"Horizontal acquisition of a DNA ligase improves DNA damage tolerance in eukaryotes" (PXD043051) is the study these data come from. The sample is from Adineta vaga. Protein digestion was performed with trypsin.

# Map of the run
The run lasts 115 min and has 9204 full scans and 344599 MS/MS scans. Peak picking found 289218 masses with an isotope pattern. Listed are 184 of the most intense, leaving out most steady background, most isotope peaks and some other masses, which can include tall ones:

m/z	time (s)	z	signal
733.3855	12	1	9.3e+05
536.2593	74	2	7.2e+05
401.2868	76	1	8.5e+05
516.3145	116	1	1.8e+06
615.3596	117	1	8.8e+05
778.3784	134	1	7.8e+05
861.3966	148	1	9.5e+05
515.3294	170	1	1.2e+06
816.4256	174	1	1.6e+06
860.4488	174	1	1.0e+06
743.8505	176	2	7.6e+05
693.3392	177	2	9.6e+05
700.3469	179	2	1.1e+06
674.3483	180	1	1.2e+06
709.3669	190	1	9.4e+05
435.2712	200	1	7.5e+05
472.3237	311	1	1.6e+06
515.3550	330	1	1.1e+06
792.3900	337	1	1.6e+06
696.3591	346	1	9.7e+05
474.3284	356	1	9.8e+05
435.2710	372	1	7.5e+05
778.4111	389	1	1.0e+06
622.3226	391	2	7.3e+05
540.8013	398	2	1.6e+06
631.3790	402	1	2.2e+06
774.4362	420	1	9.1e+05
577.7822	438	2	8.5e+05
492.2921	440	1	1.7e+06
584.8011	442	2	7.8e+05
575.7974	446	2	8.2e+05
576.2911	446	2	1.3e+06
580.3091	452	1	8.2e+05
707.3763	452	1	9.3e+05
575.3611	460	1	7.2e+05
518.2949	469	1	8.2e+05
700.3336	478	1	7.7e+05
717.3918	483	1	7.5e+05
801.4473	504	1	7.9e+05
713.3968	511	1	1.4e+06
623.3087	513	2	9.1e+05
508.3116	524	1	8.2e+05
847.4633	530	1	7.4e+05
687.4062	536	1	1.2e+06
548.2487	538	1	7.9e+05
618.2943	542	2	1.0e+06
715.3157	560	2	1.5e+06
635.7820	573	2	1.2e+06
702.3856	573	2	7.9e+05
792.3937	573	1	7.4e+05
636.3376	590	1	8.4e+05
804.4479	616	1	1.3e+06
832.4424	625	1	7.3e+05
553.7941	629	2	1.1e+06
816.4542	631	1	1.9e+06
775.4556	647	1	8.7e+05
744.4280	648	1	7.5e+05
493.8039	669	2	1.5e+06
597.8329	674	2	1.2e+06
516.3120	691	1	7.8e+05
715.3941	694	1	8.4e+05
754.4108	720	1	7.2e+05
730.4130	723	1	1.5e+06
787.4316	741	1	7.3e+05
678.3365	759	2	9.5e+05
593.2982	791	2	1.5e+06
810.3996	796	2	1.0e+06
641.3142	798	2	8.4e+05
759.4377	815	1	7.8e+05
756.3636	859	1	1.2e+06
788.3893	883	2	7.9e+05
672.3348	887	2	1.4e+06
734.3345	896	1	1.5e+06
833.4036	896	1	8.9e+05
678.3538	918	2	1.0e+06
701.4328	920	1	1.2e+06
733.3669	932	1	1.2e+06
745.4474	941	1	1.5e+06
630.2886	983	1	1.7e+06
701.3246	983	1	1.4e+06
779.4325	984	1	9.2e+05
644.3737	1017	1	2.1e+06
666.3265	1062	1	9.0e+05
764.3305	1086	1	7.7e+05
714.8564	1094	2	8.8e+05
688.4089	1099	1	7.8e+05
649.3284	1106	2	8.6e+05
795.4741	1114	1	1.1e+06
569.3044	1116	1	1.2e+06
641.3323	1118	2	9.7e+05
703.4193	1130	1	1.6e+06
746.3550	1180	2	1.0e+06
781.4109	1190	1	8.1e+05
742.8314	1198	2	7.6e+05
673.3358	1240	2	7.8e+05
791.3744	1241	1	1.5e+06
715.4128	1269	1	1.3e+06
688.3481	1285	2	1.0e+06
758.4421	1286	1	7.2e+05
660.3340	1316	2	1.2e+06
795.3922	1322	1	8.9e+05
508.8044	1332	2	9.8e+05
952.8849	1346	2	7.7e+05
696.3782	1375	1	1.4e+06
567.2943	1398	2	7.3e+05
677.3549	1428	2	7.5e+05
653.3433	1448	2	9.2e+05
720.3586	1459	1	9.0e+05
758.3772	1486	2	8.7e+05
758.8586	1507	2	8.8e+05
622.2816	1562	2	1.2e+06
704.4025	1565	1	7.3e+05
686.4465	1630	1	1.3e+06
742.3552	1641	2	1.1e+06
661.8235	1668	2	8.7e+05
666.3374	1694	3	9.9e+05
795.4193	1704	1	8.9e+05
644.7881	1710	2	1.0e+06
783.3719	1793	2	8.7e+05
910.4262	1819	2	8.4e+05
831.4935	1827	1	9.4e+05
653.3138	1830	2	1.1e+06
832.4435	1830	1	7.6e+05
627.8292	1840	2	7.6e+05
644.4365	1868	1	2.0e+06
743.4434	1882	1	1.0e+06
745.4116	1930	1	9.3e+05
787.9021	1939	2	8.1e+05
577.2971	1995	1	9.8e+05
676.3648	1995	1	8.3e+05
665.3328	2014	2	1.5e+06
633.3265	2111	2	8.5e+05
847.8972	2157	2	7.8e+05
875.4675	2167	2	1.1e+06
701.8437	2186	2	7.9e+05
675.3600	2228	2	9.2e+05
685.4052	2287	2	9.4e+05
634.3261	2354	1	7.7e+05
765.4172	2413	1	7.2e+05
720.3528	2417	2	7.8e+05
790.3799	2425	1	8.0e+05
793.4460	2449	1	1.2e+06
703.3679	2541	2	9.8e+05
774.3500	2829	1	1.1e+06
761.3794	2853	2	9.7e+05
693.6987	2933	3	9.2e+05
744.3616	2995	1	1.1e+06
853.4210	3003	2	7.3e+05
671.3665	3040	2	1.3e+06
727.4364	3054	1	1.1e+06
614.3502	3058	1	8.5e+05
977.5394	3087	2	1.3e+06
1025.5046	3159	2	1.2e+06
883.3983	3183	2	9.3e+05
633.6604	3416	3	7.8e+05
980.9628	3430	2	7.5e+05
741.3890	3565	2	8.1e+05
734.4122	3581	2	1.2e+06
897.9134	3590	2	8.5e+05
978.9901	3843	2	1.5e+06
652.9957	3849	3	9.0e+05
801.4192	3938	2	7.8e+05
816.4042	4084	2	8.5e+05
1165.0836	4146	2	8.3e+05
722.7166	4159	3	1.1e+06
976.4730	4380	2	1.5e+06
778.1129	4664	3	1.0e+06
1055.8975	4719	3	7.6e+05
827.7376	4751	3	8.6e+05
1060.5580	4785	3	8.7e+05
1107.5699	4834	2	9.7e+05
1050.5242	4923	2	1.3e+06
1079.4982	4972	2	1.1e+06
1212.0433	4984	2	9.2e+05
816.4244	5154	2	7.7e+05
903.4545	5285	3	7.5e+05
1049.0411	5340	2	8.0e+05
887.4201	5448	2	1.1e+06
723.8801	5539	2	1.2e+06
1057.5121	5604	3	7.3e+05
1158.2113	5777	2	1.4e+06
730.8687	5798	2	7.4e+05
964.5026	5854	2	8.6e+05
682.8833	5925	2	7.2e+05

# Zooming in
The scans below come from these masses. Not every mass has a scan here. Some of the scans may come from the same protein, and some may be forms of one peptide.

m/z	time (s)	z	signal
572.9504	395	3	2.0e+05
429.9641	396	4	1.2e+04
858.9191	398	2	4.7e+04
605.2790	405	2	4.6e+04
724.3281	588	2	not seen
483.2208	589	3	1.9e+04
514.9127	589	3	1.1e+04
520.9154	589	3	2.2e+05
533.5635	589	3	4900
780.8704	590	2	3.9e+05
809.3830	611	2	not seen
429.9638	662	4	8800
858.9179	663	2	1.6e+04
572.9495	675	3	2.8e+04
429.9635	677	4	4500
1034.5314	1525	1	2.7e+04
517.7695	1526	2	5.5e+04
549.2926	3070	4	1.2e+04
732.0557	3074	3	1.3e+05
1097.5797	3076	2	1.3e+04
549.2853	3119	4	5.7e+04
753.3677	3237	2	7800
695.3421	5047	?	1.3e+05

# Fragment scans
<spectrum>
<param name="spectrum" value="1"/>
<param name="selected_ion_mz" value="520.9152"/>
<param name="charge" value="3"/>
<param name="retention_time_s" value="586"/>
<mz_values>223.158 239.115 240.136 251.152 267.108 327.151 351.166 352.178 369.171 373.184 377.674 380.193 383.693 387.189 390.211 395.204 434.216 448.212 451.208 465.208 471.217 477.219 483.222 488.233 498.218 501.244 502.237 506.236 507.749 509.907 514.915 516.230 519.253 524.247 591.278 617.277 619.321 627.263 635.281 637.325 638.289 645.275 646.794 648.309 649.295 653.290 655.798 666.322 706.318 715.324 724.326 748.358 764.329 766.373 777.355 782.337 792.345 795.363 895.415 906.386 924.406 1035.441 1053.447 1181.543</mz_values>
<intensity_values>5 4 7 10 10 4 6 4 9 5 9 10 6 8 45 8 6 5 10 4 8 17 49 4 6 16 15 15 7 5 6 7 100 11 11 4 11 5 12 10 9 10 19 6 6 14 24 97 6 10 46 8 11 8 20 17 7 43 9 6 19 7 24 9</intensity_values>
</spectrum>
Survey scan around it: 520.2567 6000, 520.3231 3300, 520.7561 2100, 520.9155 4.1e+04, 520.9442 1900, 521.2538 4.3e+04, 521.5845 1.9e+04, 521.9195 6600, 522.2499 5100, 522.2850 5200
What it could be: {"IHEKEEEFENTR": "firm"}
From: Myosin heavy chain (EDS130_LOCUS17796, A0A814KYG7, Adineta ricciae)
Fragment annotation:
y3 390.211
y4 519.253
y5 666.322
y6 795.363
y7 924.406
y8 1053.447
y9 1181.543
y9 2+ 591.278
y10 2+ 655.798
y11 2+ 724.326
y11 3+ 483.222
b2 251.152
b3 380.193
b5 637.325
b6 766.373
b6 2+ 383.693
b7 895.415
b7 2+ 448.212
y3-NH3 373.184
y4-H2O 501.244
y5-H2O 648.309
y5-NH3 649.295
y6-H2O 777.355
y8-H2O 1035.441
y10-H2O 2+ 646.794
y11-H2O 2+ 715.324
b5-H2O 619.321
b6-H2O 748.358
a2 223.158
precursor-H2O 3+ 514.915
int HE-CO 239.115
int HE 267.108
int EKE 387.189
int HEK 395.204
int EKEE 516.230
int HEKE 524.247

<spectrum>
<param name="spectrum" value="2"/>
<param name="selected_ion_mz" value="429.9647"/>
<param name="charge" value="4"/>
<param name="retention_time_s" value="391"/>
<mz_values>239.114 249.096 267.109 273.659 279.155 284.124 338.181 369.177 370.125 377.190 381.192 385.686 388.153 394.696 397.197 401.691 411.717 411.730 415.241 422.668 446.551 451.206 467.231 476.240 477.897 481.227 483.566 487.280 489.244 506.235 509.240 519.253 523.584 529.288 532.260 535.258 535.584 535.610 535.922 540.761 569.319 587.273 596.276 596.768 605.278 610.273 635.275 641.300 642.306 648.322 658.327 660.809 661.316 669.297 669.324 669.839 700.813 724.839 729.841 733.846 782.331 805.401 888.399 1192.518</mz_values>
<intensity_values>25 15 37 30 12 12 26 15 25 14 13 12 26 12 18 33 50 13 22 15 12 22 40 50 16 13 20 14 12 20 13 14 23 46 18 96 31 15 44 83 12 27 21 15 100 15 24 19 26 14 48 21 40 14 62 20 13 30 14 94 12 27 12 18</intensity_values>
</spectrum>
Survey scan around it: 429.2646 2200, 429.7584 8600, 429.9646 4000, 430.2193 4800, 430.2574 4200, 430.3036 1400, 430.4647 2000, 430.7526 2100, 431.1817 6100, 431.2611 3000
Against scan 1, the neutral mass is about 156.11 Da heavier. Moved by the same mass, divided by the ion's charge: that scan's y9 2+ to 669.324 (y10 2+ here), y10 2+ to 733.846 (y11 2+ here), y11 3+ to 535.258 (y12 3+ here).
What it could be: {"IHEKEEEFENTRR": "firm"}
From: Myosin heavy chain (EDS130_LOCUS17796, A0A814KYG7, Adineta ricciae)
Fragment annotation:
y4 2+ 273.659
y5 2+ 338.181
y6 2+ 411.717
y7 2+ 476.240
y8 2+ 540.761
y9 2+ 605.278
y10 2+ 669.324
y10 3+ 446.551
y11 2+ 733.846
y12 3+ 535.258
y12 4+ 401.691
y3-NH3 415.241
y4-NH3 529.288
y5-NH3 658.327
y6-NH3 805.401
y7-H2O 2+ 467.231
y9-NH3 1192.518
y9-H2O 2+ 596.276
y9-NH3 2+ 596.768
y10-NH3 2+ 660.809
y11-H2O 2+ 724.839
int HE-CO 239.114
int HE 267.109

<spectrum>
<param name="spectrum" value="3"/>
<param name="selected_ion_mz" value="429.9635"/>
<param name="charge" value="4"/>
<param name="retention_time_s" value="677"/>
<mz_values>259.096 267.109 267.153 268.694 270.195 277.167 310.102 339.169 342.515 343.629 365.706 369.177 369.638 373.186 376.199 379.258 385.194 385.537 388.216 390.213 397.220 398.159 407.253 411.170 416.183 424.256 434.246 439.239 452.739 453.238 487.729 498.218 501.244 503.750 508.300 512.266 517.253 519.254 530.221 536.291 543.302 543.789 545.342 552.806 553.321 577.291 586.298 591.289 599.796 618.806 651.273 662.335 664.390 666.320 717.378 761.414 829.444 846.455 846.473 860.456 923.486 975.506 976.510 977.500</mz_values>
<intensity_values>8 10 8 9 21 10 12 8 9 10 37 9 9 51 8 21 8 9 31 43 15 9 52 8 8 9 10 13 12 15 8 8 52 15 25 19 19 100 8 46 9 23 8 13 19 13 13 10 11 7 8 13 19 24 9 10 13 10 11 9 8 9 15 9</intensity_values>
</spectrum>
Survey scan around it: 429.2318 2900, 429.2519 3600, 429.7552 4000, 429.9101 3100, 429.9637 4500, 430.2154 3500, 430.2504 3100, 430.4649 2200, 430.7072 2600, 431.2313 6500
Against scan 1, the neutral mass is about 156.10 Da heavier. Shared peaks include scan 1's y3, y4 and y5. Moved by the same mass: scan 1's b2 to 407.253 (b3 here), b3 to 536.291 (b4 here).
What it could be: {"RIHEKEEEFENTR": "firm"}
From: Myosin heavy chain (EDS130_LOCUS17796, A0A814KYG7, Adineta ricciae)
Fragment annotation:
y3 390.213
y4 519.254
y5 666.320
b2 270.195
b3 407.253
b4 536.291
b5 664.390
b6 2+ 397.220
b9 2+ 599.796
y3-NH3 373.186
y4-H2O 501.244
b6-H2O 2+ 388.216
b7-H2O 2+ 452.739
b8-H2O 2+ 517.253
b9-NH3 2+ 591.289
a3 379.258
a4 508.300
int HE 267.109

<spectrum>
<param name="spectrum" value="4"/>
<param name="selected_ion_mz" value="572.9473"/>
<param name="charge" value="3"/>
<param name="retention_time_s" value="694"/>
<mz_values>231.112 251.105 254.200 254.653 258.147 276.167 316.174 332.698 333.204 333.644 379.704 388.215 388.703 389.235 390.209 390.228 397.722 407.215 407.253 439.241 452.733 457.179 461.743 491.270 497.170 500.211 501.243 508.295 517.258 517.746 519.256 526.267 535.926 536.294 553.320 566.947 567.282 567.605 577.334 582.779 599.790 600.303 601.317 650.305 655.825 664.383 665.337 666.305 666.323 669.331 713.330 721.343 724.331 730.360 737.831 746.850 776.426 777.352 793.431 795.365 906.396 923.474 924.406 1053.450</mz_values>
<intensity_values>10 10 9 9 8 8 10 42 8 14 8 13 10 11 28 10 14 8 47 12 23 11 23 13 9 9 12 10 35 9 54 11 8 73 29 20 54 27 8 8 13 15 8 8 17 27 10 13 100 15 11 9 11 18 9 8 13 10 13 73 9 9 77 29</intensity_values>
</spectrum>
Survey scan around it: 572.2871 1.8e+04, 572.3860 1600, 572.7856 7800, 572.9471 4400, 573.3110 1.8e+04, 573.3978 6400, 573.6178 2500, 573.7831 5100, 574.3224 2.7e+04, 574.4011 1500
Same neutral mass as scan 3, in a different charge state and at about the same time. Shared peaks include scan 3's b3, b4, b5, b9 2+, y3, y4 and y5.
What it could be: {"RIHEKEEEFENTR": "firm"}
From: Myosin heavy chain (EDS130_LOCUS17796, A0A814KYG7, Adineta ricciae)
Fragment annotation:
y2 276.167
y3 390.209
y4 519.256
y5 666.323
y6 795.365
y7 924.406
y8 1053.450
y11 2+ 724.331
b3 407.253
b4 536.294
b5 664.383
b5 2+ 332.698
b6 793.431
b7 2+ 461.743
b8 2+ 526.267
b9 2+ 599.790
b11 2+ 721.343
y4-H2O 501.243
y6-H2O 777.352
y7-H2O 906.396
b3-H2O 389.235
b3-NH3 390.228
b6-H2O 2+ 388.215
b6-NH3 2+ 388.703
b7-H2O 2+ 452.733
b8-H2O 2+ 517.258
b8-NH3 2+ 517.746
precursor-H2O 3+ 566.947
precursor-NH3 3+ 567.282
int EK 258.147

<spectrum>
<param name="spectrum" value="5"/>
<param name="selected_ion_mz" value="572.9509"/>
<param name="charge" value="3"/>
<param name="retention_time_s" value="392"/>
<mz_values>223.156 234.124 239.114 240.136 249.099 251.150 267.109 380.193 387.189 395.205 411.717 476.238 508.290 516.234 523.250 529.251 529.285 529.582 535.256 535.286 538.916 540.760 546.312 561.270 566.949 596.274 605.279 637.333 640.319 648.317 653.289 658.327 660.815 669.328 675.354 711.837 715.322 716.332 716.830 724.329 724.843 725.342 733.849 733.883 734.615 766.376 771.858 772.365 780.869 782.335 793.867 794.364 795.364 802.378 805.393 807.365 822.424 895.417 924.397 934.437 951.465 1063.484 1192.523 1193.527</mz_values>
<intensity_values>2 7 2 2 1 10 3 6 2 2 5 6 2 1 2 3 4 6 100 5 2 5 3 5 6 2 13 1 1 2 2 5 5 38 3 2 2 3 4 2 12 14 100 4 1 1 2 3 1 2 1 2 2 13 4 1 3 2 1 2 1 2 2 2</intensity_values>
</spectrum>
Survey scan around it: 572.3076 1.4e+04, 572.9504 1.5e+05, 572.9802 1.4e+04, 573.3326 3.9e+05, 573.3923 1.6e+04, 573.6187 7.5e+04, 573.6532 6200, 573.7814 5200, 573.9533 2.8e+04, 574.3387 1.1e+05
The same neutral mass as scan 2, in a different charge state and at about the same time. Recurring here: scan 2's y6 2+, y7 2+, y8 2+, y9 2+, y10 2+, y11 2+ and y12 3+.
What it could be: {"IHEKEEEFENTRR": "firm"}
From: Myosin heavy chain (EDS130_LOCUS17796, A0A814KYG7, Adineta ricciae)
Fragment annotation:
y4 546.312
y5 675.354
y6 822.424
y6 2+ 411.717
y7 951.465
y7 2+ 476.238
y8 2+ 540.760
y9 2+ 605.279
y10 2+ 669.328
y11 2+ 733.849
y12 2+ 802.378
y12 3+ 535.256
b2 251.150
b3 380.193
b4 508.290
b5 637.333
b6 766.376
b7 895.417
b12 2+ 771.858
y4-NH3 529.285
y5-NH3 658.327
y6-NH3 805.393
y7-NH3 934.437
y8-NH3 1063.484
y9-NH3 1192.523
y9-H2O 2+ 596.274
y10-NH3 2+ 660.815
y11-H2O 2+ 724.843
y11-NH3 2+ 725.342
y12-NH3 2+ 793.867
a2 223.156
precursor-H2O 3+ 566.949
int HE-CO 239.114
int HE-H2O 249.099
int HE 267.109
int EKE 387.189
int HEK 395.205
int EKEE 516.234
b12 2+ isotope 772.365
y12-NH3 2+ isotope 794.364
y9-NH3 isotope 1193.527

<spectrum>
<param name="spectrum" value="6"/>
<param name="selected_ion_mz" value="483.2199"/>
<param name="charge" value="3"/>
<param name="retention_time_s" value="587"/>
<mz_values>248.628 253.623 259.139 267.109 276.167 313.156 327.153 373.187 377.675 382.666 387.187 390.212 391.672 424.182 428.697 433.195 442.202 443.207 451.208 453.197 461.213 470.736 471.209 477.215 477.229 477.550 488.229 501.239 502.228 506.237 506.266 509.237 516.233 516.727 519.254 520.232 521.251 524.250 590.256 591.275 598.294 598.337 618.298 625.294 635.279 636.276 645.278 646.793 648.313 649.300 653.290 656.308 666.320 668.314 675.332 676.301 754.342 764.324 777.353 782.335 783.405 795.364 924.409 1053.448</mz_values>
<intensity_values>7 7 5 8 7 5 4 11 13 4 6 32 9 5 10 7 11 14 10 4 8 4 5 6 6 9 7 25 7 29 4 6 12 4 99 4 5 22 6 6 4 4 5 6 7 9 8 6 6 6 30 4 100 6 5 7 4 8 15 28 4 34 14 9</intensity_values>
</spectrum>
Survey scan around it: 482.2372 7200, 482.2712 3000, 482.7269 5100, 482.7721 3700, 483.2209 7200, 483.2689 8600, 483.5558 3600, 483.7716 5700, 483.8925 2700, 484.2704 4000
Compared with scan 1, the neutral mass is about 113.09 Da lighter. The two peak together, so the shorter may have broken off the longer in the ion source. The peaks in common include that scan's y3, y4, y5, y6, y7, y8 and y9 2+. Moved by the same mass, divided by the ion's charge: scan 1's b3 to 267.109 (b2 here), b5 to 524.250 (b4 here), b6 to 653.290 (b5 here), b6 2+ to 327.153 (b5 2+ here), b7 to 782.335 (b6 here).
What it could be: {"HEKEEEFENTR": "firm"}
From: Myosin heavy chain (EDS130_LOCUS17796, A0A814KYG7, Adineta ricciae)
Fragment annotation:
y2 276.167
y3 390.212
y4 519.254
y5 666.320
y6 795.364
y7 924.409
y8 1053.448
y9 2+ 591.275
b2 267.109
b4 524.250
b5 653.290
b5 2+ 327.153
b6 782.335
b6 2+ 391.672
y2-NH3 259.139
y3-NH3 373.187
y4-H2O 501.239
y4-NH3 502.228
y5-H2O 648.313
y5-NH3 649.300
y6-H2O 777.353
y10-H2O 2+ 646.793
b4-H2O 506.237
b4-H2O 2+ 253.623
b5-H2O 635.279
b6-H2O 764.324
b6-H2O 2+ 382.666
a5 625.294
a6 754.342
precursor-H2O 3+ 477.215
precursor-NH3 3+ 477.550
int EKE 387.187
int EKEE 516.233

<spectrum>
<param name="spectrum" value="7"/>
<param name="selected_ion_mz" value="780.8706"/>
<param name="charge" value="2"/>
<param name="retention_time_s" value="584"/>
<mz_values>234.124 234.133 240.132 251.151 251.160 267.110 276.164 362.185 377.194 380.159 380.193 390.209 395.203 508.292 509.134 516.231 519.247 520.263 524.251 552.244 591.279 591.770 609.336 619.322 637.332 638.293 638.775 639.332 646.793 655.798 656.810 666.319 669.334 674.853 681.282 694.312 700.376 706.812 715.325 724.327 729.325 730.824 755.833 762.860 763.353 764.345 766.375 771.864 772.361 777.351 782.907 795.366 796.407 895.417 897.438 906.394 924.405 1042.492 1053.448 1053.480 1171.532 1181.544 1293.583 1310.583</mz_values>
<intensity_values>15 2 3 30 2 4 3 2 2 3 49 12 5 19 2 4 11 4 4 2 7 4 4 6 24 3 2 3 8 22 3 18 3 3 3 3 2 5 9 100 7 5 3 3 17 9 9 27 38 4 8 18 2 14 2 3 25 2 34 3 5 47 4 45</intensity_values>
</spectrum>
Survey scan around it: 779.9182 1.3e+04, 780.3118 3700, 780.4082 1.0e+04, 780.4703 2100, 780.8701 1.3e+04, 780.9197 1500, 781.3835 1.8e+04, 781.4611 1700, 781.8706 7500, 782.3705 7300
The same neutral mass as scan 1, at another charge and at about the same time. The peaks in common include scan 1's y5, y6, y7, y8, y9, y9 2+, y10 2+ and y11 2+.
What it could be: {"IHEKEEEFENTR": "firm"}
From: Myosin heavy chain (EDS130_LOCUS17796, A0A814KYG7, Adineta ricciae)
Fragment annotation:
y2 276.164
y3 390.209
y4 519.247
y5 666.319
y6 795.366
y7 924.405
y8 1053.448
y9 1181.544
y9 2+ 591.279
y10 1310.583
y10 2+ 655.798
y11 2+ 724.327
b2 251.151
b3 380.193
b4 508.292
b5 637.332
b6 766.375
b7 895.417
b8 1042.492
b9 1171.532
y6-H2O 777.351
y7-H2O 906.394
y10-NH3 1293.583
y10-H2O 2+ 646.793
y11-H2O 2+ 715.325
b3-H2O 362.185
b5-H2O 619.322
a5 609.336
precursor-H2O 2+ 771.864
precursor-NH3 2+ 772.361
int HE 267.110
int HEK-H2O 377.194
int HEK 395.203
int EKEE 516.231
int HEKE 524.251

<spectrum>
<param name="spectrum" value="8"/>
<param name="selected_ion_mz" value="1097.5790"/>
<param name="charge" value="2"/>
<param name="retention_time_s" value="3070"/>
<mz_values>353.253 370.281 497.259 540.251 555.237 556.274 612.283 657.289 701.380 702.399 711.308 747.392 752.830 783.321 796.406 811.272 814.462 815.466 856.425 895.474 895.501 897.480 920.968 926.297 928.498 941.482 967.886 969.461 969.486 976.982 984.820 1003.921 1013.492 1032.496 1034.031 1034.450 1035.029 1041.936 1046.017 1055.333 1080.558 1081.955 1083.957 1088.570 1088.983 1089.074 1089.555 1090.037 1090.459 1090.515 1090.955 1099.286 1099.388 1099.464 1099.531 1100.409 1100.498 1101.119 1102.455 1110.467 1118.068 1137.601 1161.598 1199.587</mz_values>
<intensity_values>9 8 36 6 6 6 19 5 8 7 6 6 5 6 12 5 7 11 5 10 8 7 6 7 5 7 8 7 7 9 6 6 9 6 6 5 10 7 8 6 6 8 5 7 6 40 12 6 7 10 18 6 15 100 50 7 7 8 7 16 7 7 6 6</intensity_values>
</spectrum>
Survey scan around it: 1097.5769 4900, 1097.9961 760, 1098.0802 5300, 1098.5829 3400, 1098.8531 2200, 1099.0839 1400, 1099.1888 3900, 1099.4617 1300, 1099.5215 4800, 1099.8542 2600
What it could be: {"KKLESDINELEVALDHANR": "firm"}
From: Myosin heavy chain (EDS130_LOCUS17796, A0A814KYG7, Adineta ricciae)
Fragment annotation:
y4 497.259
y5 612.283
y7 796.406
y8 895.474
y10 1137.601
y13 2+ 747.392
y17 2+ 969.486
b3 370.281
b6 701.380
b7 814.462
b8 928.498
b3-NH3 353.253
precursor-H2O 2+ 1088.570
precursor-NH3 2+ 1089.074

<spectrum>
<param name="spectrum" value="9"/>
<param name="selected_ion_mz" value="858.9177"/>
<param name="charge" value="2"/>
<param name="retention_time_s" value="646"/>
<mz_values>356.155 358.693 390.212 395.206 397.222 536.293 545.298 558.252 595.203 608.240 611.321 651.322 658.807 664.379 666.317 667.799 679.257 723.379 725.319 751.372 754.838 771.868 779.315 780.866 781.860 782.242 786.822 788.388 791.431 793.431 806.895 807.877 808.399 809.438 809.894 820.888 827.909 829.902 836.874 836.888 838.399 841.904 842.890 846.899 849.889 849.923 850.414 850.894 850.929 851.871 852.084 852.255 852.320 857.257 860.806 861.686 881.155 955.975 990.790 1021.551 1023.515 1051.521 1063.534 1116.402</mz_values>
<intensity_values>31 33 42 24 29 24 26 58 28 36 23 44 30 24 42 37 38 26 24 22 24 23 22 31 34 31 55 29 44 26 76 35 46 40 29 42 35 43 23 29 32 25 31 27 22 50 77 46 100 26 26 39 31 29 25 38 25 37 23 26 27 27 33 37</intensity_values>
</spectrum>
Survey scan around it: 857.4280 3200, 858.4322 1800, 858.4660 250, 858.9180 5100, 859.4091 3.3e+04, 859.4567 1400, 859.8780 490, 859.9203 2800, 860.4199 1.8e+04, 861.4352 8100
Same neutral mass as scan 4, at another charge. Shared peaks include scan 4's b4, b5, b6, y3 and y5.
What it could be: {"RIHEKEEEFENTR": "firm"}
From: Myosin heavy chain (EDS130_LOCUS17796, A0A814KYG7, Adineta ricciae)
Fragment annotation:
y3 390.212
y5 666.317
y12 2+ 780.866
b4 536.293
b5 664.379
b6 793.431
b6 2+ 397.222
b8 1051.521
b12 2+ 771.868
a8 1023.515
precursor-H2O 2+ 849.923
precursor-NH3 2+ 850.414

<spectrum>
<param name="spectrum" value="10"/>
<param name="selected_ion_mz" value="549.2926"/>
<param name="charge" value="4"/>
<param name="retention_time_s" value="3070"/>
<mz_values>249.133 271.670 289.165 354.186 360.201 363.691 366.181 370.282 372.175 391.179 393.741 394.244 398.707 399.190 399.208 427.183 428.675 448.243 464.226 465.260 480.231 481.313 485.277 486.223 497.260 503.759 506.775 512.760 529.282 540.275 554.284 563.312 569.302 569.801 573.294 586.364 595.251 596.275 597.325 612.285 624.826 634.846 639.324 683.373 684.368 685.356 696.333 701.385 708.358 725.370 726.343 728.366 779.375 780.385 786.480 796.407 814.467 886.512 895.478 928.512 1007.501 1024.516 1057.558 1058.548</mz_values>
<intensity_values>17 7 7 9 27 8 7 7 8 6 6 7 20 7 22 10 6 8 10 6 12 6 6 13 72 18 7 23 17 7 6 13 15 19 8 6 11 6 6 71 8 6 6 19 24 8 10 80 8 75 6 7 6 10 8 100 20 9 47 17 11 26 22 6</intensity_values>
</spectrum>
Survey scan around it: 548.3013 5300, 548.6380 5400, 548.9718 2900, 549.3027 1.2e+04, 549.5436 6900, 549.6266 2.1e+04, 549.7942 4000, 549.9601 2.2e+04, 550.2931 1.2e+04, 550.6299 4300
Same neutral mass as scan 8, in a different charge state and at about the same time. The peaks in common include scan 8's b3, b6, b7, b8, y4, y5, y7 and y8.
What it could be: {"KKLESDINELEVALDHANR": "firm"}
From: Myosin heavy chain (EDS130_LOCUS17796, A0A814KYG7, Adineta ricciae)
Fragment annotation:
y2 289.165
y3 360.201
y4 497.260
y4 2+ 249.133
y5 612.285
y6 725.370
y7 796.407
y7 2+ 398.707
y8 895.478
y8 2+ 448.243
y9 1024.516
y9 2+ 512.760
y10 2+ 569.302
b3 370.282
b5 586.364
b6 701.385
b7 814.467
b8 928.512
b9 1057.558
b9 2+ 529.282
y4-NH3 480.231
y5-NH3 595.251
y6-H2O 2+ 354.186
y7-NH3 779.375
y9-NH3 1007.501
y9-H2O 2+ 503.759
y11-H2O 2+ 624.826
b4-H2O 481.313
b6-H2O 683.373
b6-NH3 684.368
int LDH 366.181
int ELE 372.175
int NELE 486.223
y10 2+ isotope 569.801

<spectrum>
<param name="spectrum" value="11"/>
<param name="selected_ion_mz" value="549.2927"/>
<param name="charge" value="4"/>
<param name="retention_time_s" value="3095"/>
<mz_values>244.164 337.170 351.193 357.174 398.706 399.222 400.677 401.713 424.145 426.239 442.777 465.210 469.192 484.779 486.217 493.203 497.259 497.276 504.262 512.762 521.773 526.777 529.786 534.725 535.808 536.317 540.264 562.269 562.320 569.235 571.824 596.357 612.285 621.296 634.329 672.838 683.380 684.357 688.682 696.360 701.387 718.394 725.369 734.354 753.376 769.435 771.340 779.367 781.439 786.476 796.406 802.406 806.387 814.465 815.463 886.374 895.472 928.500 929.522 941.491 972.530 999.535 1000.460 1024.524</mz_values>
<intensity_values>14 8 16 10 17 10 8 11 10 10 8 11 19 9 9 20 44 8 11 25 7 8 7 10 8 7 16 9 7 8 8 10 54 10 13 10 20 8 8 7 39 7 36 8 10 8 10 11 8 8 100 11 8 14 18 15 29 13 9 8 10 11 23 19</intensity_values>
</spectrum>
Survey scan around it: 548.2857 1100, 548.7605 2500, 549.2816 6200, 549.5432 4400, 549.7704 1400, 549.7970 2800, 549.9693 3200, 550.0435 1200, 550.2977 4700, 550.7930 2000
Same precursor as scan 10 and at about the same time. Shared peaks include scan 10's y4, y5, y6, y7, y7 2+, y8, y9 and y9 2+.
What it could be: {"KKLESDINELEVALDHANR": "firm"}
From: Myosin heavy chain (EDS130_LOCUS17796, A0A814KYG7, Adineta ricciae)
Fragment annotation:
y4 497.259
y5 612.285
y6 725.369
y7 796.406
y7 2+ 398.706
y8 895.472
y9 1024.524
y9 2+ 512.762
b6 701.387
b6 2+ 351.193
b7 814.465
b8 928.500
b6-H2O 683.380
b6-NH3 684.357
b7-NH3 2+ 399.222
a7 786.476
int INE 357.174
int NELE 486.217

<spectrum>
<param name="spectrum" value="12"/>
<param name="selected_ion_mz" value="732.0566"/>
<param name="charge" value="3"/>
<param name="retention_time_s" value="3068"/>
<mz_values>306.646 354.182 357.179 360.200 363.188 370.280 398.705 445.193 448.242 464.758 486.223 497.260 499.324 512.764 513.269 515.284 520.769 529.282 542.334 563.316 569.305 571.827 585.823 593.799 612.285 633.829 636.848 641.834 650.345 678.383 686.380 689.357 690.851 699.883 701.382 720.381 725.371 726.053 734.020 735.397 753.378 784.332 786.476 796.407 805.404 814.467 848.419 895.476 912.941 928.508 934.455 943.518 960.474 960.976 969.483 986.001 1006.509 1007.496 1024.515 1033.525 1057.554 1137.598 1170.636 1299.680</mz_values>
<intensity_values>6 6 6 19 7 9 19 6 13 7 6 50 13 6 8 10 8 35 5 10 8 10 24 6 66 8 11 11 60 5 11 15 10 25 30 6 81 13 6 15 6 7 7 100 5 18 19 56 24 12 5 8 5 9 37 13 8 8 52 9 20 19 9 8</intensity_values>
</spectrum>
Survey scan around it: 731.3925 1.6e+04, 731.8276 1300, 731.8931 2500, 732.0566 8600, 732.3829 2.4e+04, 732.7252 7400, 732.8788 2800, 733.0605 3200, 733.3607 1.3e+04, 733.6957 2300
The same neutral mass as scan 8, in a different charge state and at about the same time. Recurring here: scan 8's b7, b8, y4, y5, y7, y8, y10 and y17 2+.
What it could be: {"KKLESDINELEVALDHANR": "firm"}
From: Myosin heavy chain (EDS130_LOCUS17796, A0A814KYG7, Adineta ricciae)
Fragment annotation:
y3 360.200
y4 497.260
y5 612.285
y5 2+ 306.646
y6 725.371
y6 2+ 363.188
y7 796.407
y7 2+ 398.705
y8 895.476
y8 2+ 448.242
y9 1024.515
y9 2+ 512.764
y10 1137.598
y10 2+ 569.305
y11 2+ 633.829
y12 2+ 690.851
y15 2+ 848.419
y16 2+ 912.941
y17 2+ 969.483
y18 2+ 1033.525
y18 3+ 689.357
b3 370.280
b4 499.324
b6 701.382
b7 814.467
b8 928.508
b8 2+ 464.758
b9 1057.554
b9 2+ 529.282
b10 1170.636
b10 2+ 585.823
b11 1299.680
b11 2+ 650.345
b12 2+ 699.883
b13 2+ 735.397
y6-H2O 2+ 354.182
y9-H2O 1006.509
y9-NH3 1007.496
y17-H2O 2+ 960.474
y17-NH3 2+ 960.976
b9-NH3 2+ 520.769
b11-NH3 2+ 641.834
a7 786.476
precursor-H2O 3+ 726.053
int INE 357.179
int LESD 445.193
int NELE 486.223
y9 2+ isotope 513.269

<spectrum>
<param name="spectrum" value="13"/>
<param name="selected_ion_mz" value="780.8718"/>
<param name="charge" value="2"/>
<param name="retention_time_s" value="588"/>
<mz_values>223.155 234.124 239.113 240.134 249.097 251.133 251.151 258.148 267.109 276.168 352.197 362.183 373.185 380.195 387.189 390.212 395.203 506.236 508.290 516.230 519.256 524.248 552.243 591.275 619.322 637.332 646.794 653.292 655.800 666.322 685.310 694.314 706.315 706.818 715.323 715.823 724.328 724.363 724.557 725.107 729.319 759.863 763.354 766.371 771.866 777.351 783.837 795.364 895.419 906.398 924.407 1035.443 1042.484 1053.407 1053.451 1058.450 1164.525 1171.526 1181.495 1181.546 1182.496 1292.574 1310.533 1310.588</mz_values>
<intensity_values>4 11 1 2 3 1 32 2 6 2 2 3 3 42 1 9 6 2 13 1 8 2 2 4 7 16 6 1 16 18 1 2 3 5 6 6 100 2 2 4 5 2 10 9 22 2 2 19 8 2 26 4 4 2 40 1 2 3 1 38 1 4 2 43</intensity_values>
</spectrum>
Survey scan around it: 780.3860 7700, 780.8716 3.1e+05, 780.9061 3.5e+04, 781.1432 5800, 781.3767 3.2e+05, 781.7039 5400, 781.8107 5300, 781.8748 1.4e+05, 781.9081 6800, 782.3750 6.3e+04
The same precursor as scan 7 and at about the same time. Recurring here: scan 7's y6, y7, y8, y9, y9 2+, y10, y10 2+ and y11 2+.
What it could be: {"IHEKEEEFENTR": "firm"}
From: Myosin heavy chain (EDS130_LOCUS17796, A0A814KYG7, Adineta ricciae)
Fragment annotation:
y2 276.168
y3 390.212
y4 519.256
y5 666.322
y6 795.364
y7 924.407
y8 1053.451
y9 1181.546
y9 2+ 591.275
y10 1310.588
y10 2+ 655.800
y11 2+ 724.328
b2 251.151
b3 380.195
b4 508.290
b5 637.332
b6 766.371
b7 895.419
b8 1042.484
b9 1171.526
y3-NH3 373.185
y6-H2O 777.351
y7-H2O 906.398
y8-H2O 1035.443
y9-NH3 1164.525
y10-H2O 1292.574
y10-H2O 2+ 646.794
y11-H2O 2+ 715.323
y11-NH3 2+ 715.823
b3-H2O 362.183
b5-H2O 619.322
a2 223.155
a3 352.197
precursor-H2O 2+ 771.866
int HE-CO 239.113
int HE-H2O 249.097
int HE 267.109
int EKE 387.189
int HEK 395.203
int EKEE 516.230
int HEKE 524.248

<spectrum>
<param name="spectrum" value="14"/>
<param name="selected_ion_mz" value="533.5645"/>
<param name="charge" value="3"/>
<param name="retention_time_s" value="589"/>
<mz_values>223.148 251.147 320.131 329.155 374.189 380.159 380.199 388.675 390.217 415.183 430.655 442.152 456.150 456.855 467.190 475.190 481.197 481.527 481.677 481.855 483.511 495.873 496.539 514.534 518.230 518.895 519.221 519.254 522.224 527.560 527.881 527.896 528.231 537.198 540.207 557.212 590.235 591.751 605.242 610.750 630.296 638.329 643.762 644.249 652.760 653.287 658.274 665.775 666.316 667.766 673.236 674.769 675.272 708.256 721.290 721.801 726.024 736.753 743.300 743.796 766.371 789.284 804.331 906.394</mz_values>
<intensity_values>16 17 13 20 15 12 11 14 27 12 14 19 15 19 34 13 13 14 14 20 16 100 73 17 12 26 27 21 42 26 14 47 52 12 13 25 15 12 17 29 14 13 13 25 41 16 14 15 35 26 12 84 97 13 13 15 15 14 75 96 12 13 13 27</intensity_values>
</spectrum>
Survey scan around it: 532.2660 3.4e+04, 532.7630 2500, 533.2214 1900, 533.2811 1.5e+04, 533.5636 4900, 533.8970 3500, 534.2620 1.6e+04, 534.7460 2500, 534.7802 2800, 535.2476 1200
Against scan 13, the neutral mass is about 37.94 Da heavier. Shared peaks include scan 13's b2, b3, y3, y4 and y5. Moved by the same mass, divided by the ion's charge: scan 13's b6 to 804.331, y10 2+ to 674.769, y11 2+ to 743.300.
What it could be: {"IHEKEEEFENTR with a calcium ion in place of two protons (+37.947 Da) (unlocalised)": "good"}
From: Myosin heavy chain (EDS130_LOCUS17796, A0A814KYG7, Adineta ricciae)
Fragment annotation:
y3 390.217
y4 519.254
y5 666.316
y7 2+ 481.677
y10 2+ 674.769
y11 2+ 743.300
y11 3+ 495.873
b2 251.147
b3 380.199
b6 804.331
b7 2+ 467.190
b9 2+ 605.242
y8-H2O 2+ 537.198
y10-H2O 2+ 665.775
precursor-H2O 3+ 527.560
precursor-NH3 3+ 527.881
precursor-H2O 3+ isotope 527.896
precursor-H2O 3+ 2nd isotope 528.231
y10 2+ isotope 675.272
y11 2+ isotope 743.796

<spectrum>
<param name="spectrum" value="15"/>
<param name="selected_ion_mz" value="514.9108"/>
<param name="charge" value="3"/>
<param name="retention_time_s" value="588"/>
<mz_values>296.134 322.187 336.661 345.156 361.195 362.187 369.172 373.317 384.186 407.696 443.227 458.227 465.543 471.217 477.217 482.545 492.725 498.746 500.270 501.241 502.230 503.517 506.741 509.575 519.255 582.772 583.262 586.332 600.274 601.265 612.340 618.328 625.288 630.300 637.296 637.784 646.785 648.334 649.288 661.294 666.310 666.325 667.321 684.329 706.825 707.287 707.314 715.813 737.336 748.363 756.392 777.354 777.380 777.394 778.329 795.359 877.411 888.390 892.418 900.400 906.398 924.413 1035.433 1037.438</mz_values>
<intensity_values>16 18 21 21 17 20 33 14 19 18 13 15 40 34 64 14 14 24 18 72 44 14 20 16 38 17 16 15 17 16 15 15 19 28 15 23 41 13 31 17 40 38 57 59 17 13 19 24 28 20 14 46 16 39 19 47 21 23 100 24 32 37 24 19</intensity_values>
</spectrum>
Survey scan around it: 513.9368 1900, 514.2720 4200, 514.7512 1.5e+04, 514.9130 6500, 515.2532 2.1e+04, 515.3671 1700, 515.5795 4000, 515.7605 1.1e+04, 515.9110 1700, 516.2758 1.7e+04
What it could be: {"IHE[-18.0106]KEEEFENTR": "tentative", "IHEKE[-18.0106]EEFENTR": "speculative", "IHEKEE[-18.0106]EFENTR": "speculative"}
The site of the modification is ambiguous.
From: Myosin heavy chain (EDS130_LOCUS17796, A0A814KYG7, Adineta ricciae)
Fragment annotation for the first candidate:
y4 519.255
y5 666.325
y6 795.359
y7 924.413
y10 2+ 646.785
y11 3+ 477.217
b3 362.187
b6 748.363
b7 877.411
y4-H2O 501.241
y4-NH3 502.230
y5-NH3 649.288
y6-H2O 777.354
y6-NH3 778.329
y7-H2O 906.398
y8-H2O 1035.433
y9-NH3 2+ 582.772
y10-H2O 2+ 637.784
y11-NH3 2+ 706.825
b10-H2O 2+ 625.288

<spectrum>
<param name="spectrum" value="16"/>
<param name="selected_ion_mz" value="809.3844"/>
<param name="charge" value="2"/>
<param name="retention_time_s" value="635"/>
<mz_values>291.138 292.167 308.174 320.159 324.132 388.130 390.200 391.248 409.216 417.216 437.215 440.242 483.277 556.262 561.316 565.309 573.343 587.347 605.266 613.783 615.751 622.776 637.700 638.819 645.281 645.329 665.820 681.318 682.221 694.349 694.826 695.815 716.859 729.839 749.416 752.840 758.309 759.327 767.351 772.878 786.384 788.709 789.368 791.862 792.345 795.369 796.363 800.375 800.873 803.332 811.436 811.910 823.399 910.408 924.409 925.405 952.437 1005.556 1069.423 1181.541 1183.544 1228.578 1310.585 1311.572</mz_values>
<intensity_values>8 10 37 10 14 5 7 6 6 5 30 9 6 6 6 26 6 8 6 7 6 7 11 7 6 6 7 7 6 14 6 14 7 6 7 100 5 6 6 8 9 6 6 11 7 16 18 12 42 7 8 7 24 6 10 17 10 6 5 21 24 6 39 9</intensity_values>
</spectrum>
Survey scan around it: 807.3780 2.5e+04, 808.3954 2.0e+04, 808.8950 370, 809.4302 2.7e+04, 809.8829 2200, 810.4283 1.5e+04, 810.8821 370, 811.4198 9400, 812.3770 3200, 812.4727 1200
Compared with scan 13, this peptide measures about 57.03 Da heavier. Recurring here: scan 13's y6, y7, y9 and y10. Moved by the same mass: scan 13's b2 to 308.174, b3 to 437.215, b4 to 565.309, b5 to 694.349, b6 to 823.399.
What it could be: {"IH[+57.0215]EKEEEFENTR": "fair"}
From: Myosin heavy chain (EDS130_LOCUS17796, A0A814KYG7, Adineta ricciae), if the peptide is right
Fragment annotation:
y6 795.369
y7 924.409
y9 1181.541
y10 1310.585
y11 2+ 752.840
b2 308.174
b3 437.215
b4 565.309
b5 694.349
b6 823.399
b7 952.437
a3 409.216
precursor-H2O 2+ 800.375
precursor-NH3 2+ 800.873
int H[+57.0215]E 324.132

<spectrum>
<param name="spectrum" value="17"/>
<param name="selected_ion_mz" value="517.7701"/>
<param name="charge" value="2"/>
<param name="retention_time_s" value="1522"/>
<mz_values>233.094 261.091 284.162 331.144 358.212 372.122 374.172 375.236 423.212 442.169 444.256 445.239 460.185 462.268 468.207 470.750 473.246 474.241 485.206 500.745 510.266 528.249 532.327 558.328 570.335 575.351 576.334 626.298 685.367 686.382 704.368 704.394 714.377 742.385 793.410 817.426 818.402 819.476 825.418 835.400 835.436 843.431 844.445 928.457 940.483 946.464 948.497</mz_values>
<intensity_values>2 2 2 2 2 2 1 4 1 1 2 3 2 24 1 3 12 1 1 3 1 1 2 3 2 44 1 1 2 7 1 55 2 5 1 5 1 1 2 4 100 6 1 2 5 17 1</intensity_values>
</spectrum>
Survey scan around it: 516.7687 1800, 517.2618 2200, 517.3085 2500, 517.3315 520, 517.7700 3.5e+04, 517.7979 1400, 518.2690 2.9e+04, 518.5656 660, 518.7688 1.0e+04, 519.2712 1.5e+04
What it could be: {"AQMELSTVR": "firm"}
From: Myosin heavy chain (EDS130_LOCUS17796, A0A814KYG7, Adineta ricciae)
Fragment annotation:
y3 375.236
y4 462.268
y5 575.351
y6 704.394
y7 835.436
b3 331.144
b4 460.185
y3-NH3 358.212
y4-H2O 444.256
y4-NH3 445.239
y5-NH3 558.328
y6-H2O 686.382
y7-H2O 817.426
y7-NH3 818.402
y8-NH3 946.464
y8-H2O 2+ 473.246
int ME-CO 233.094
int ME 261.091
int MEL 374.172

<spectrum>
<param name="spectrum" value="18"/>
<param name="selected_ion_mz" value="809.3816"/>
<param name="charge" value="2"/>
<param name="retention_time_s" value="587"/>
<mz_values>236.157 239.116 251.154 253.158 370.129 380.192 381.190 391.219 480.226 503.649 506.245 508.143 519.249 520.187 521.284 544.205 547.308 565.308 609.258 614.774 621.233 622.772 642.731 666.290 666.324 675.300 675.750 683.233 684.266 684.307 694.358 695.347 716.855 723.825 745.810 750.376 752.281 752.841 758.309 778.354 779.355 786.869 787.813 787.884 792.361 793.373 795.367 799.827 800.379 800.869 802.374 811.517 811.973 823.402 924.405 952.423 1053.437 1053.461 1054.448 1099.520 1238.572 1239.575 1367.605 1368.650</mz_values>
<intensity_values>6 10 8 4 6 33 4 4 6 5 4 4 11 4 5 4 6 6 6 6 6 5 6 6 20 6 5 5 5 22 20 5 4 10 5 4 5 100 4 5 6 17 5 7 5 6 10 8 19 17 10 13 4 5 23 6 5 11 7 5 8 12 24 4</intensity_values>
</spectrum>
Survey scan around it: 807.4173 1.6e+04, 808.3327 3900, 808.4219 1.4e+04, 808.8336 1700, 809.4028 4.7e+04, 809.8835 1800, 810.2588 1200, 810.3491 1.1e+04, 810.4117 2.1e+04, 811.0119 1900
Compared with scan 13, the neutral mass is about 57.02 Da heavier. Shared peaks include that scan's b2, b3, y4, y5, y6, y7 and y8. Moved by the same mass: that scan's b4 to 565.308, b5 to 694.358, b6 to 823.402, b7 to 952.423, b8 to 1099.520.
What it could be: {"IHEK[+57.0215]EEEFENTR": "good"}
From: Myosin heavy chain (EDS130_LOCUS17796, A0A814KYG7, Adineta ricciae)
Fragment annotation:
y4 519.249
y5 666.324
y6 795.367
y7 924.405
y8 1053.437
y9 1238.572
y10 1367.605
y10 2+ 684.307
y11 2+ 752.841
b2 251.154
b3 380.192
b4 565.308
b5 694.358
b6 823.402
b7 952.423
b8 1099.520
b9 2+ 614.774
y10-H2O 2+ 675.300
b4-H2O 547.308
precursor-H2O 2+ 800.379
precursor-NH3 2+ 800.869
y9 isotope 1239.575

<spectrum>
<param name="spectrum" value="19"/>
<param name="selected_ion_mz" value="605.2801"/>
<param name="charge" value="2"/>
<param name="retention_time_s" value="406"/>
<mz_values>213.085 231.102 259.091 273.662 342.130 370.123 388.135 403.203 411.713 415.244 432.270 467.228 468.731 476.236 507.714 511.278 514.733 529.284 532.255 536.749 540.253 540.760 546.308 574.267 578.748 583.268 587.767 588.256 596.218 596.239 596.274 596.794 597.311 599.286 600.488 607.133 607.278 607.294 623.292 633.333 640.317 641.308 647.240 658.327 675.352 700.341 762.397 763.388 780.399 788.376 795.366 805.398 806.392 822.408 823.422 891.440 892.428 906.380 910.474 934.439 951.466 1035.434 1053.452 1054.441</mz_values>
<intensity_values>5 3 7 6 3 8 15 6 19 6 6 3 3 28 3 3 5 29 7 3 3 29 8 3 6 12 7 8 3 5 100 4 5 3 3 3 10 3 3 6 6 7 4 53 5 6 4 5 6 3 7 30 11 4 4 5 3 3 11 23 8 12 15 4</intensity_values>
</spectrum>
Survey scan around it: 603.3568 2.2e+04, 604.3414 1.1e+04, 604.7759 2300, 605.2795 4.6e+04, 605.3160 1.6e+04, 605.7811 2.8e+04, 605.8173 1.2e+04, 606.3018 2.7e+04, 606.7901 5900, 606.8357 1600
Against scan 2, this peptide measures about 507.28 Da lighter. Recurring here: that scan's y4 2+, y6 2+, y7 2+ and y8 2+.
What it could be: {"EEEFENTRR": "firm"}
From: Myosin heavy chain (EDS130_LOCUS17796, A0A814KYG7, Adineta ricciae)
Fragment annotation:
y3 432.270
y4 546.308
y4 2+ 273.662
y5 675.352
y6 822.408
y6 2+ 411.713
y7 951.466
y7 2+ 476.236
y8 2+ 540.760
b2 259.091
b3 388.135
b8 1035.434
y3-NH3 415.244
y4-NH3 529.284
y5-NH3 658.327
y6-NH3 805.398
y6-NH3 2+ 403.203
y7-NH3 934.439
y7-H2O 2+ 467.228
b3-H2O 370.123
precursor-H2O 2+ 596.274

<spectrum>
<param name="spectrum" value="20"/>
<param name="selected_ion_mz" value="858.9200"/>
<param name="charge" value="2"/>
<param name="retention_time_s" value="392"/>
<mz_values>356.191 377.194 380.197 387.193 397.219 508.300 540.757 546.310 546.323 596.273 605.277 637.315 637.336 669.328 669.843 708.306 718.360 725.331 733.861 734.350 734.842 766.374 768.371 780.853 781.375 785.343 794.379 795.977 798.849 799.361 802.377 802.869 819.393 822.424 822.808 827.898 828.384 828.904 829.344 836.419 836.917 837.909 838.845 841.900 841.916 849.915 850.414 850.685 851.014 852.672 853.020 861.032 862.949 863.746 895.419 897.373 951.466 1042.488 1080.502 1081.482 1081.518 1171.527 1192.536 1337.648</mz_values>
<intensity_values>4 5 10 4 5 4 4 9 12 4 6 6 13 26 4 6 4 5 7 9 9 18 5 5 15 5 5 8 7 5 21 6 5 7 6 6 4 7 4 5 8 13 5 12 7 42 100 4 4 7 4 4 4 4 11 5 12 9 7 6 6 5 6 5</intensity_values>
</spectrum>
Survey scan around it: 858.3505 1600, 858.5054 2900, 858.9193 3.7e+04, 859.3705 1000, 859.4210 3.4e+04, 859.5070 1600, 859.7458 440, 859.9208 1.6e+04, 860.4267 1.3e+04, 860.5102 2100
Same neutral mass as scan 2, at another charge and at about the same time. Recurring here: scan 2's y8 2+, y9 2+ and y10 2+.
What it could be: {"IHEKEEEFENTRR": "firm"}
From: Myosin heavy chain (EDS130_LOCUS17796, A0A814KYG7, Adineta ricciae)
Fragment annotation:
y4 546.310
y6 822.424
y7 951.466
y8 1080.502
y8 2+ 540.757
y9 2+ 605.277
y10 1337.648
y10 2+ 669.328
y12 2+ 802.377
b3 380.197
b5 637.336
b6 766.374
b7 895.419
b8 1042.488
b9 1171.527
y9-NH3 1192.536
y9-H2O 2+ 596.273
y11-NH3 2+ 725.331
precursor-H2O 2+ 849.915
precursor-NH3 2+ 850.414

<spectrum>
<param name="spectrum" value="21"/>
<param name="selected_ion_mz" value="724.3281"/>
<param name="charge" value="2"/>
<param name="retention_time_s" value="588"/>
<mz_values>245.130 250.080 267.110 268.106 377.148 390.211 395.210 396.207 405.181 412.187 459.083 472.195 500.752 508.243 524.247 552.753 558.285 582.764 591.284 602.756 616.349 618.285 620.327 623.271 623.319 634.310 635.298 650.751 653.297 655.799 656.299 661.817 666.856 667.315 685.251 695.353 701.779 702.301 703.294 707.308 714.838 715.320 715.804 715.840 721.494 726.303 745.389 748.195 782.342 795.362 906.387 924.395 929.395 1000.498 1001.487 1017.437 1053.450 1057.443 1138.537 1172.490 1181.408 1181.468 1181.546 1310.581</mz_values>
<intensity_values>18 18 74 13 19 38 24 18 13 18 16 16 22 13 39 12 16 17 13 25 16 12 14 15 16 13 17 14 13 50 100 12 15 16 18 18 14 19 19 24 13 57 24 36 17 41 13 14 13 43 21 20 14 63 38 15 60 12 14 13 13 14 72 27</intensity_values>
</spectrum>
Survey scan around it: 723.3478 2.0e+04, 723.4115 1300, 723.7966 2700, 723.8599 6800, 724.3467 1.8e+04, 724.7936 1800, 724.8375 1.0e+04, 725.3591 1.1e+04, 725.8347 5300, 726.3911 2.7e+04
Same neutral mass as scan 6, at another charge and at about the same time. The peaks in common include that scan's b4, b5, b6, y3, y6, y7, y8 and y9 2+.
What it could be: {"HEKEEEFENTR": "firm"}
From: Myosin heavy chain (EDS130_LOCUS17796, A0A814KYG7, Adineta ricciae)
Fragment annotation:
y3 390.211
y6 795.362
y7 924.395
y8 1053.450
y9 1181.546
y9 2+ 591.284
y10 1310.581
y10 2+ 655.799
b2 267.110
b3 395.210
b4 524.247
b5 653.297
b6 782.342
b7 929.395
b9 1172.490
y7-H2O 906.387
y9-NH3 2+ 582.764
precursor-H2O 2+ 715.320
precursor-NH3 2+ 715.804

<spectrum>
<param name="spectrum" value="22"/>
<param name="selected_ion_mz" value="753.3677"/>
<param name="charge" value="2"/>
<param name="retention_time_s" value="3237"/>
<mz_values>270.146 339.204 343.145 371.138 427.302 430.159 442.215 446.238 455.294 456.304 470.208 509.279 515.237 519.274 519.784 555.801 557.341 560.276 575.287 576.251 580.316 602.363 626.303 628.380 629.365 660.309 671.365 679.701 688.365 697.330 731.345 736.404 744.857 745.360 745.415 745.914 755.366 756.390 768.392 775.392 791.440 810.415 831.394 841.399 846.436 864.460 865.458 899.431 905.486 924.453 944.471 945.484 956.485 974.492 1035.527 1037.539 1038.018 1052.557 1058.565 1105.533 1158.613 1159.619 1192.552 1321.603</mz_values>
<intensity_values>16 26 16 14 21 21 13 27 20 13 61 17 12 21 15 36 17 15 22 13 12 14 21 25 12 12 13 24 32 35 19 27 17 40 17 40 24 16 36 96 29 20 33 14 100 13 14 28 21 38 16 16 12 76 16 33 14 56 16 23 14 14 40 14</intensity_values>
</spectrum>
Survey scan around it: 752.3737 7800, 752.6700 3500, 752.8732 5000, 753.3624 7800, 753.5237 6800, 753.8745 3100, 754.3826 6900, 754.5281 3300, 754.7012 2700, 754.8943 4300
What it could be: {"ALESMQASLEAEAR": "firm"}
From: Myosin heavy chain (EDS130_LOCUS17796, A0A814KYG7, Adineta ricciae)
Fragment annotation:
y4 446.238
y5 575.287
y6 688.365
y7 775.392
y8 846.436
y9 974.492
y10 1105.533
y11 1192.552
y12 1321.603
b6 660.309
b7 731.345
y9-H2O 956.485
precursor-NH3 2+ 744.857

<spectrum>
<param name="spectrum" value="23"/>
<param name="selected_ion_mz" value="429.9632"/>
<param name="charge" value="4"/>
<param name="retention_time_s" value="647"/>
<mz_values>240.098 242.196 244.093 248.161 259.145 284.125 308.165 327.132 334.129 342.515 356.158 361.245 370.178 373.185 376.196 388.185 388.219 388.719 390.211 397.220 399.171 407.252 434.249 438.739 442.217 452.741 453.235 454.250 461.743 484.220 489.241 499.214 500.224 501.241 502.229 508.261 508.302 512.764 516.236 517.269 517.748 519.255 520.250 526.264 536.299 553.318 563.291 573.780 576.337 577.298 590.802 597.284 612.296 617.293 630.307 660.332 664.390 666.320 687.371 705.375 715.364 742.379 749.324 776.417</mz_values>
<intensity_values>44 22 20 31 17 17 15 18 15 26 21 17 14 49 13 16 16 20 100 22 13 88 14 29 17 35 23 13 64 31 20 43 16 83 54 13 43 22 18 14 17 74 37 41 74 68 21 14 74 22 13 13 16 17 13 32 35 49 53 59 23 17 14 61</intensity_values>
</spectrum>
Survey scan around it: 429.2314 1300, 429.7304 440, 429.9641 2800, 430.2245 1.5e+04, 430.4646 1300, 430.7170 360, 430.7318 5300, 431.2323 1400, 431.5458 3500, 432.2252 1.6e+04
Same precursor as scan 3. Recurring here: that scan's b3, b4, b5, b6 2+, y3, y4 and y5.
What it could be: {"RIHEKEEEFENTR": "firm"}
From: Myosin heavy chain (EDS130_LOCUS17796, A0A814KYG7, Adineta ricciae)
Fragment annotation:
y3 390.211
y4 519.255
y5 666.320
b3 407.252
b4 536.299
b5 664.390
b6 2+ 397.220
b7 2+ 461.743
b7 3+ 308.165
b8 2+ 526.264
y2-NH3 259.145
y3-NH3 373.185
y4-H2O 501.241
y4-NH3 502.229
b6-NH3 776.417
b6-H2O 2+ 388.219
b7-H2O 2+ 452.741
b7-NH3 2+ 453.235
b8-NH3 2+ 517.748
b9-H2O 2+ 590.802
a2 242.196
a4 508.302
int EN 244.093
int EKEE 516.236

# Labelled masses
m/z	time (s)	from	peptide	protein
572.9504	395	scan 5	IHEKEEEFENTRR	Myosin heavy chain (A0A814KYG7)
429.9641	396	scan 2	IHEKEEEFENTRR	Myosin heavy chain (A0A814KYG7)
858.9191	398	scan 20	IHEKEEEFENTRR	Myosin heavy chain (A0A814KYG7)
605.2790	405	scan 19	EEEFENTRR	Myosin heavy chain (A0A814KYG7)
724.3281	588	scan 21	HEKEEEFENTR	Myosin heavy chain (A0A814KYG7)
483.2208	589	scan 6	HEKEEEFENTR	Myosin heavy chain (A0A814KYG7)
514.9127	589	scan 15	IHE[-18.0106]KEEEFENTR (site uncertain)	Myosin heavy chain (A0A814KYG7)
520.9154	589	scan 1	IHEKEEEFENTR	Myosin heavy chain (A0A814KYG7)
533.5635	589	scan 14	IHEKEEEFENTR + a calcium ion in place of two protons (+37.947 Da) (site open)	Myosin heavy chain (A0A814KYG7)
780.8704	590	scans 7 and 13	IHEKEEEFENTR	Myosin heavy chain (A0A814KYG7)
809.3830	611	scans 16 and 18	IHEK[+57.0215]EEEFENTR	Myosin heavy chain (A0A814KYG7)
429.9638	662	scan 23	RIHEKEEEFENTR	Myosin heavy chain (A0A814KYG7)
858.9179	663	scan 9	RIHEKEEEFENTR	Myosin heavy chain (A0A814KYG7)
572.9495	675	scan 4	RIHEKEEEFENTR	Myosin heavy chain (A0A814KYG7)
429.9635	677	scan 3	RIHEKEEEFENTR	Myosin heavy chain (A0A814KYG7)
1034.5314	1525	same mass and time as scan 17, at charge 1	AQMELSTVR	Myosin heavy chain (A0A814KYG7)
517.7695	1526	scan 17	AQMELSTVR	Myosin heavy chain (A0A814KYG7)
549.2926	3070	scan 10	KKLESDINELEVALDHANR	Myosin heavy chain (A0A814KYG7)
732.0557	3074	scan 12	KKLESDINELEVALDHANR	Myosin heavy chain (A0A814KYG7)
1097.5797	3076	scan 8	KKLESDINELEVALDHANR	Myosin heavy chain (A0A814KYG7)
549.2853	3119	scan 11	KKLESDINELEVALDHANR	Myosin heavy chain (A0A814KYG7)
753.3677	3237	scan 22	ALESMQASLEAEAR	Myosin heavy chain (A0A814KYG7)
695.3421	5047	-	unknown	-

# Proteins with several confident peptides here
- Scans 1, 2, 3, 4, 5, 6, 7, 8, 9, 10, 11, 12, 13, 14, 15, 17, 18, 19, 20, 21, 22 and 23: 8 peptides of Myosin heavy chain (EDS130_LOCUS17796, A0A814KYG7, Adineta ricciae). These scans cover residues 1911-1919, 1925-1938, 1943-1956 and 1966-1984 of its 2309 residues. Scan 16 may belong here too.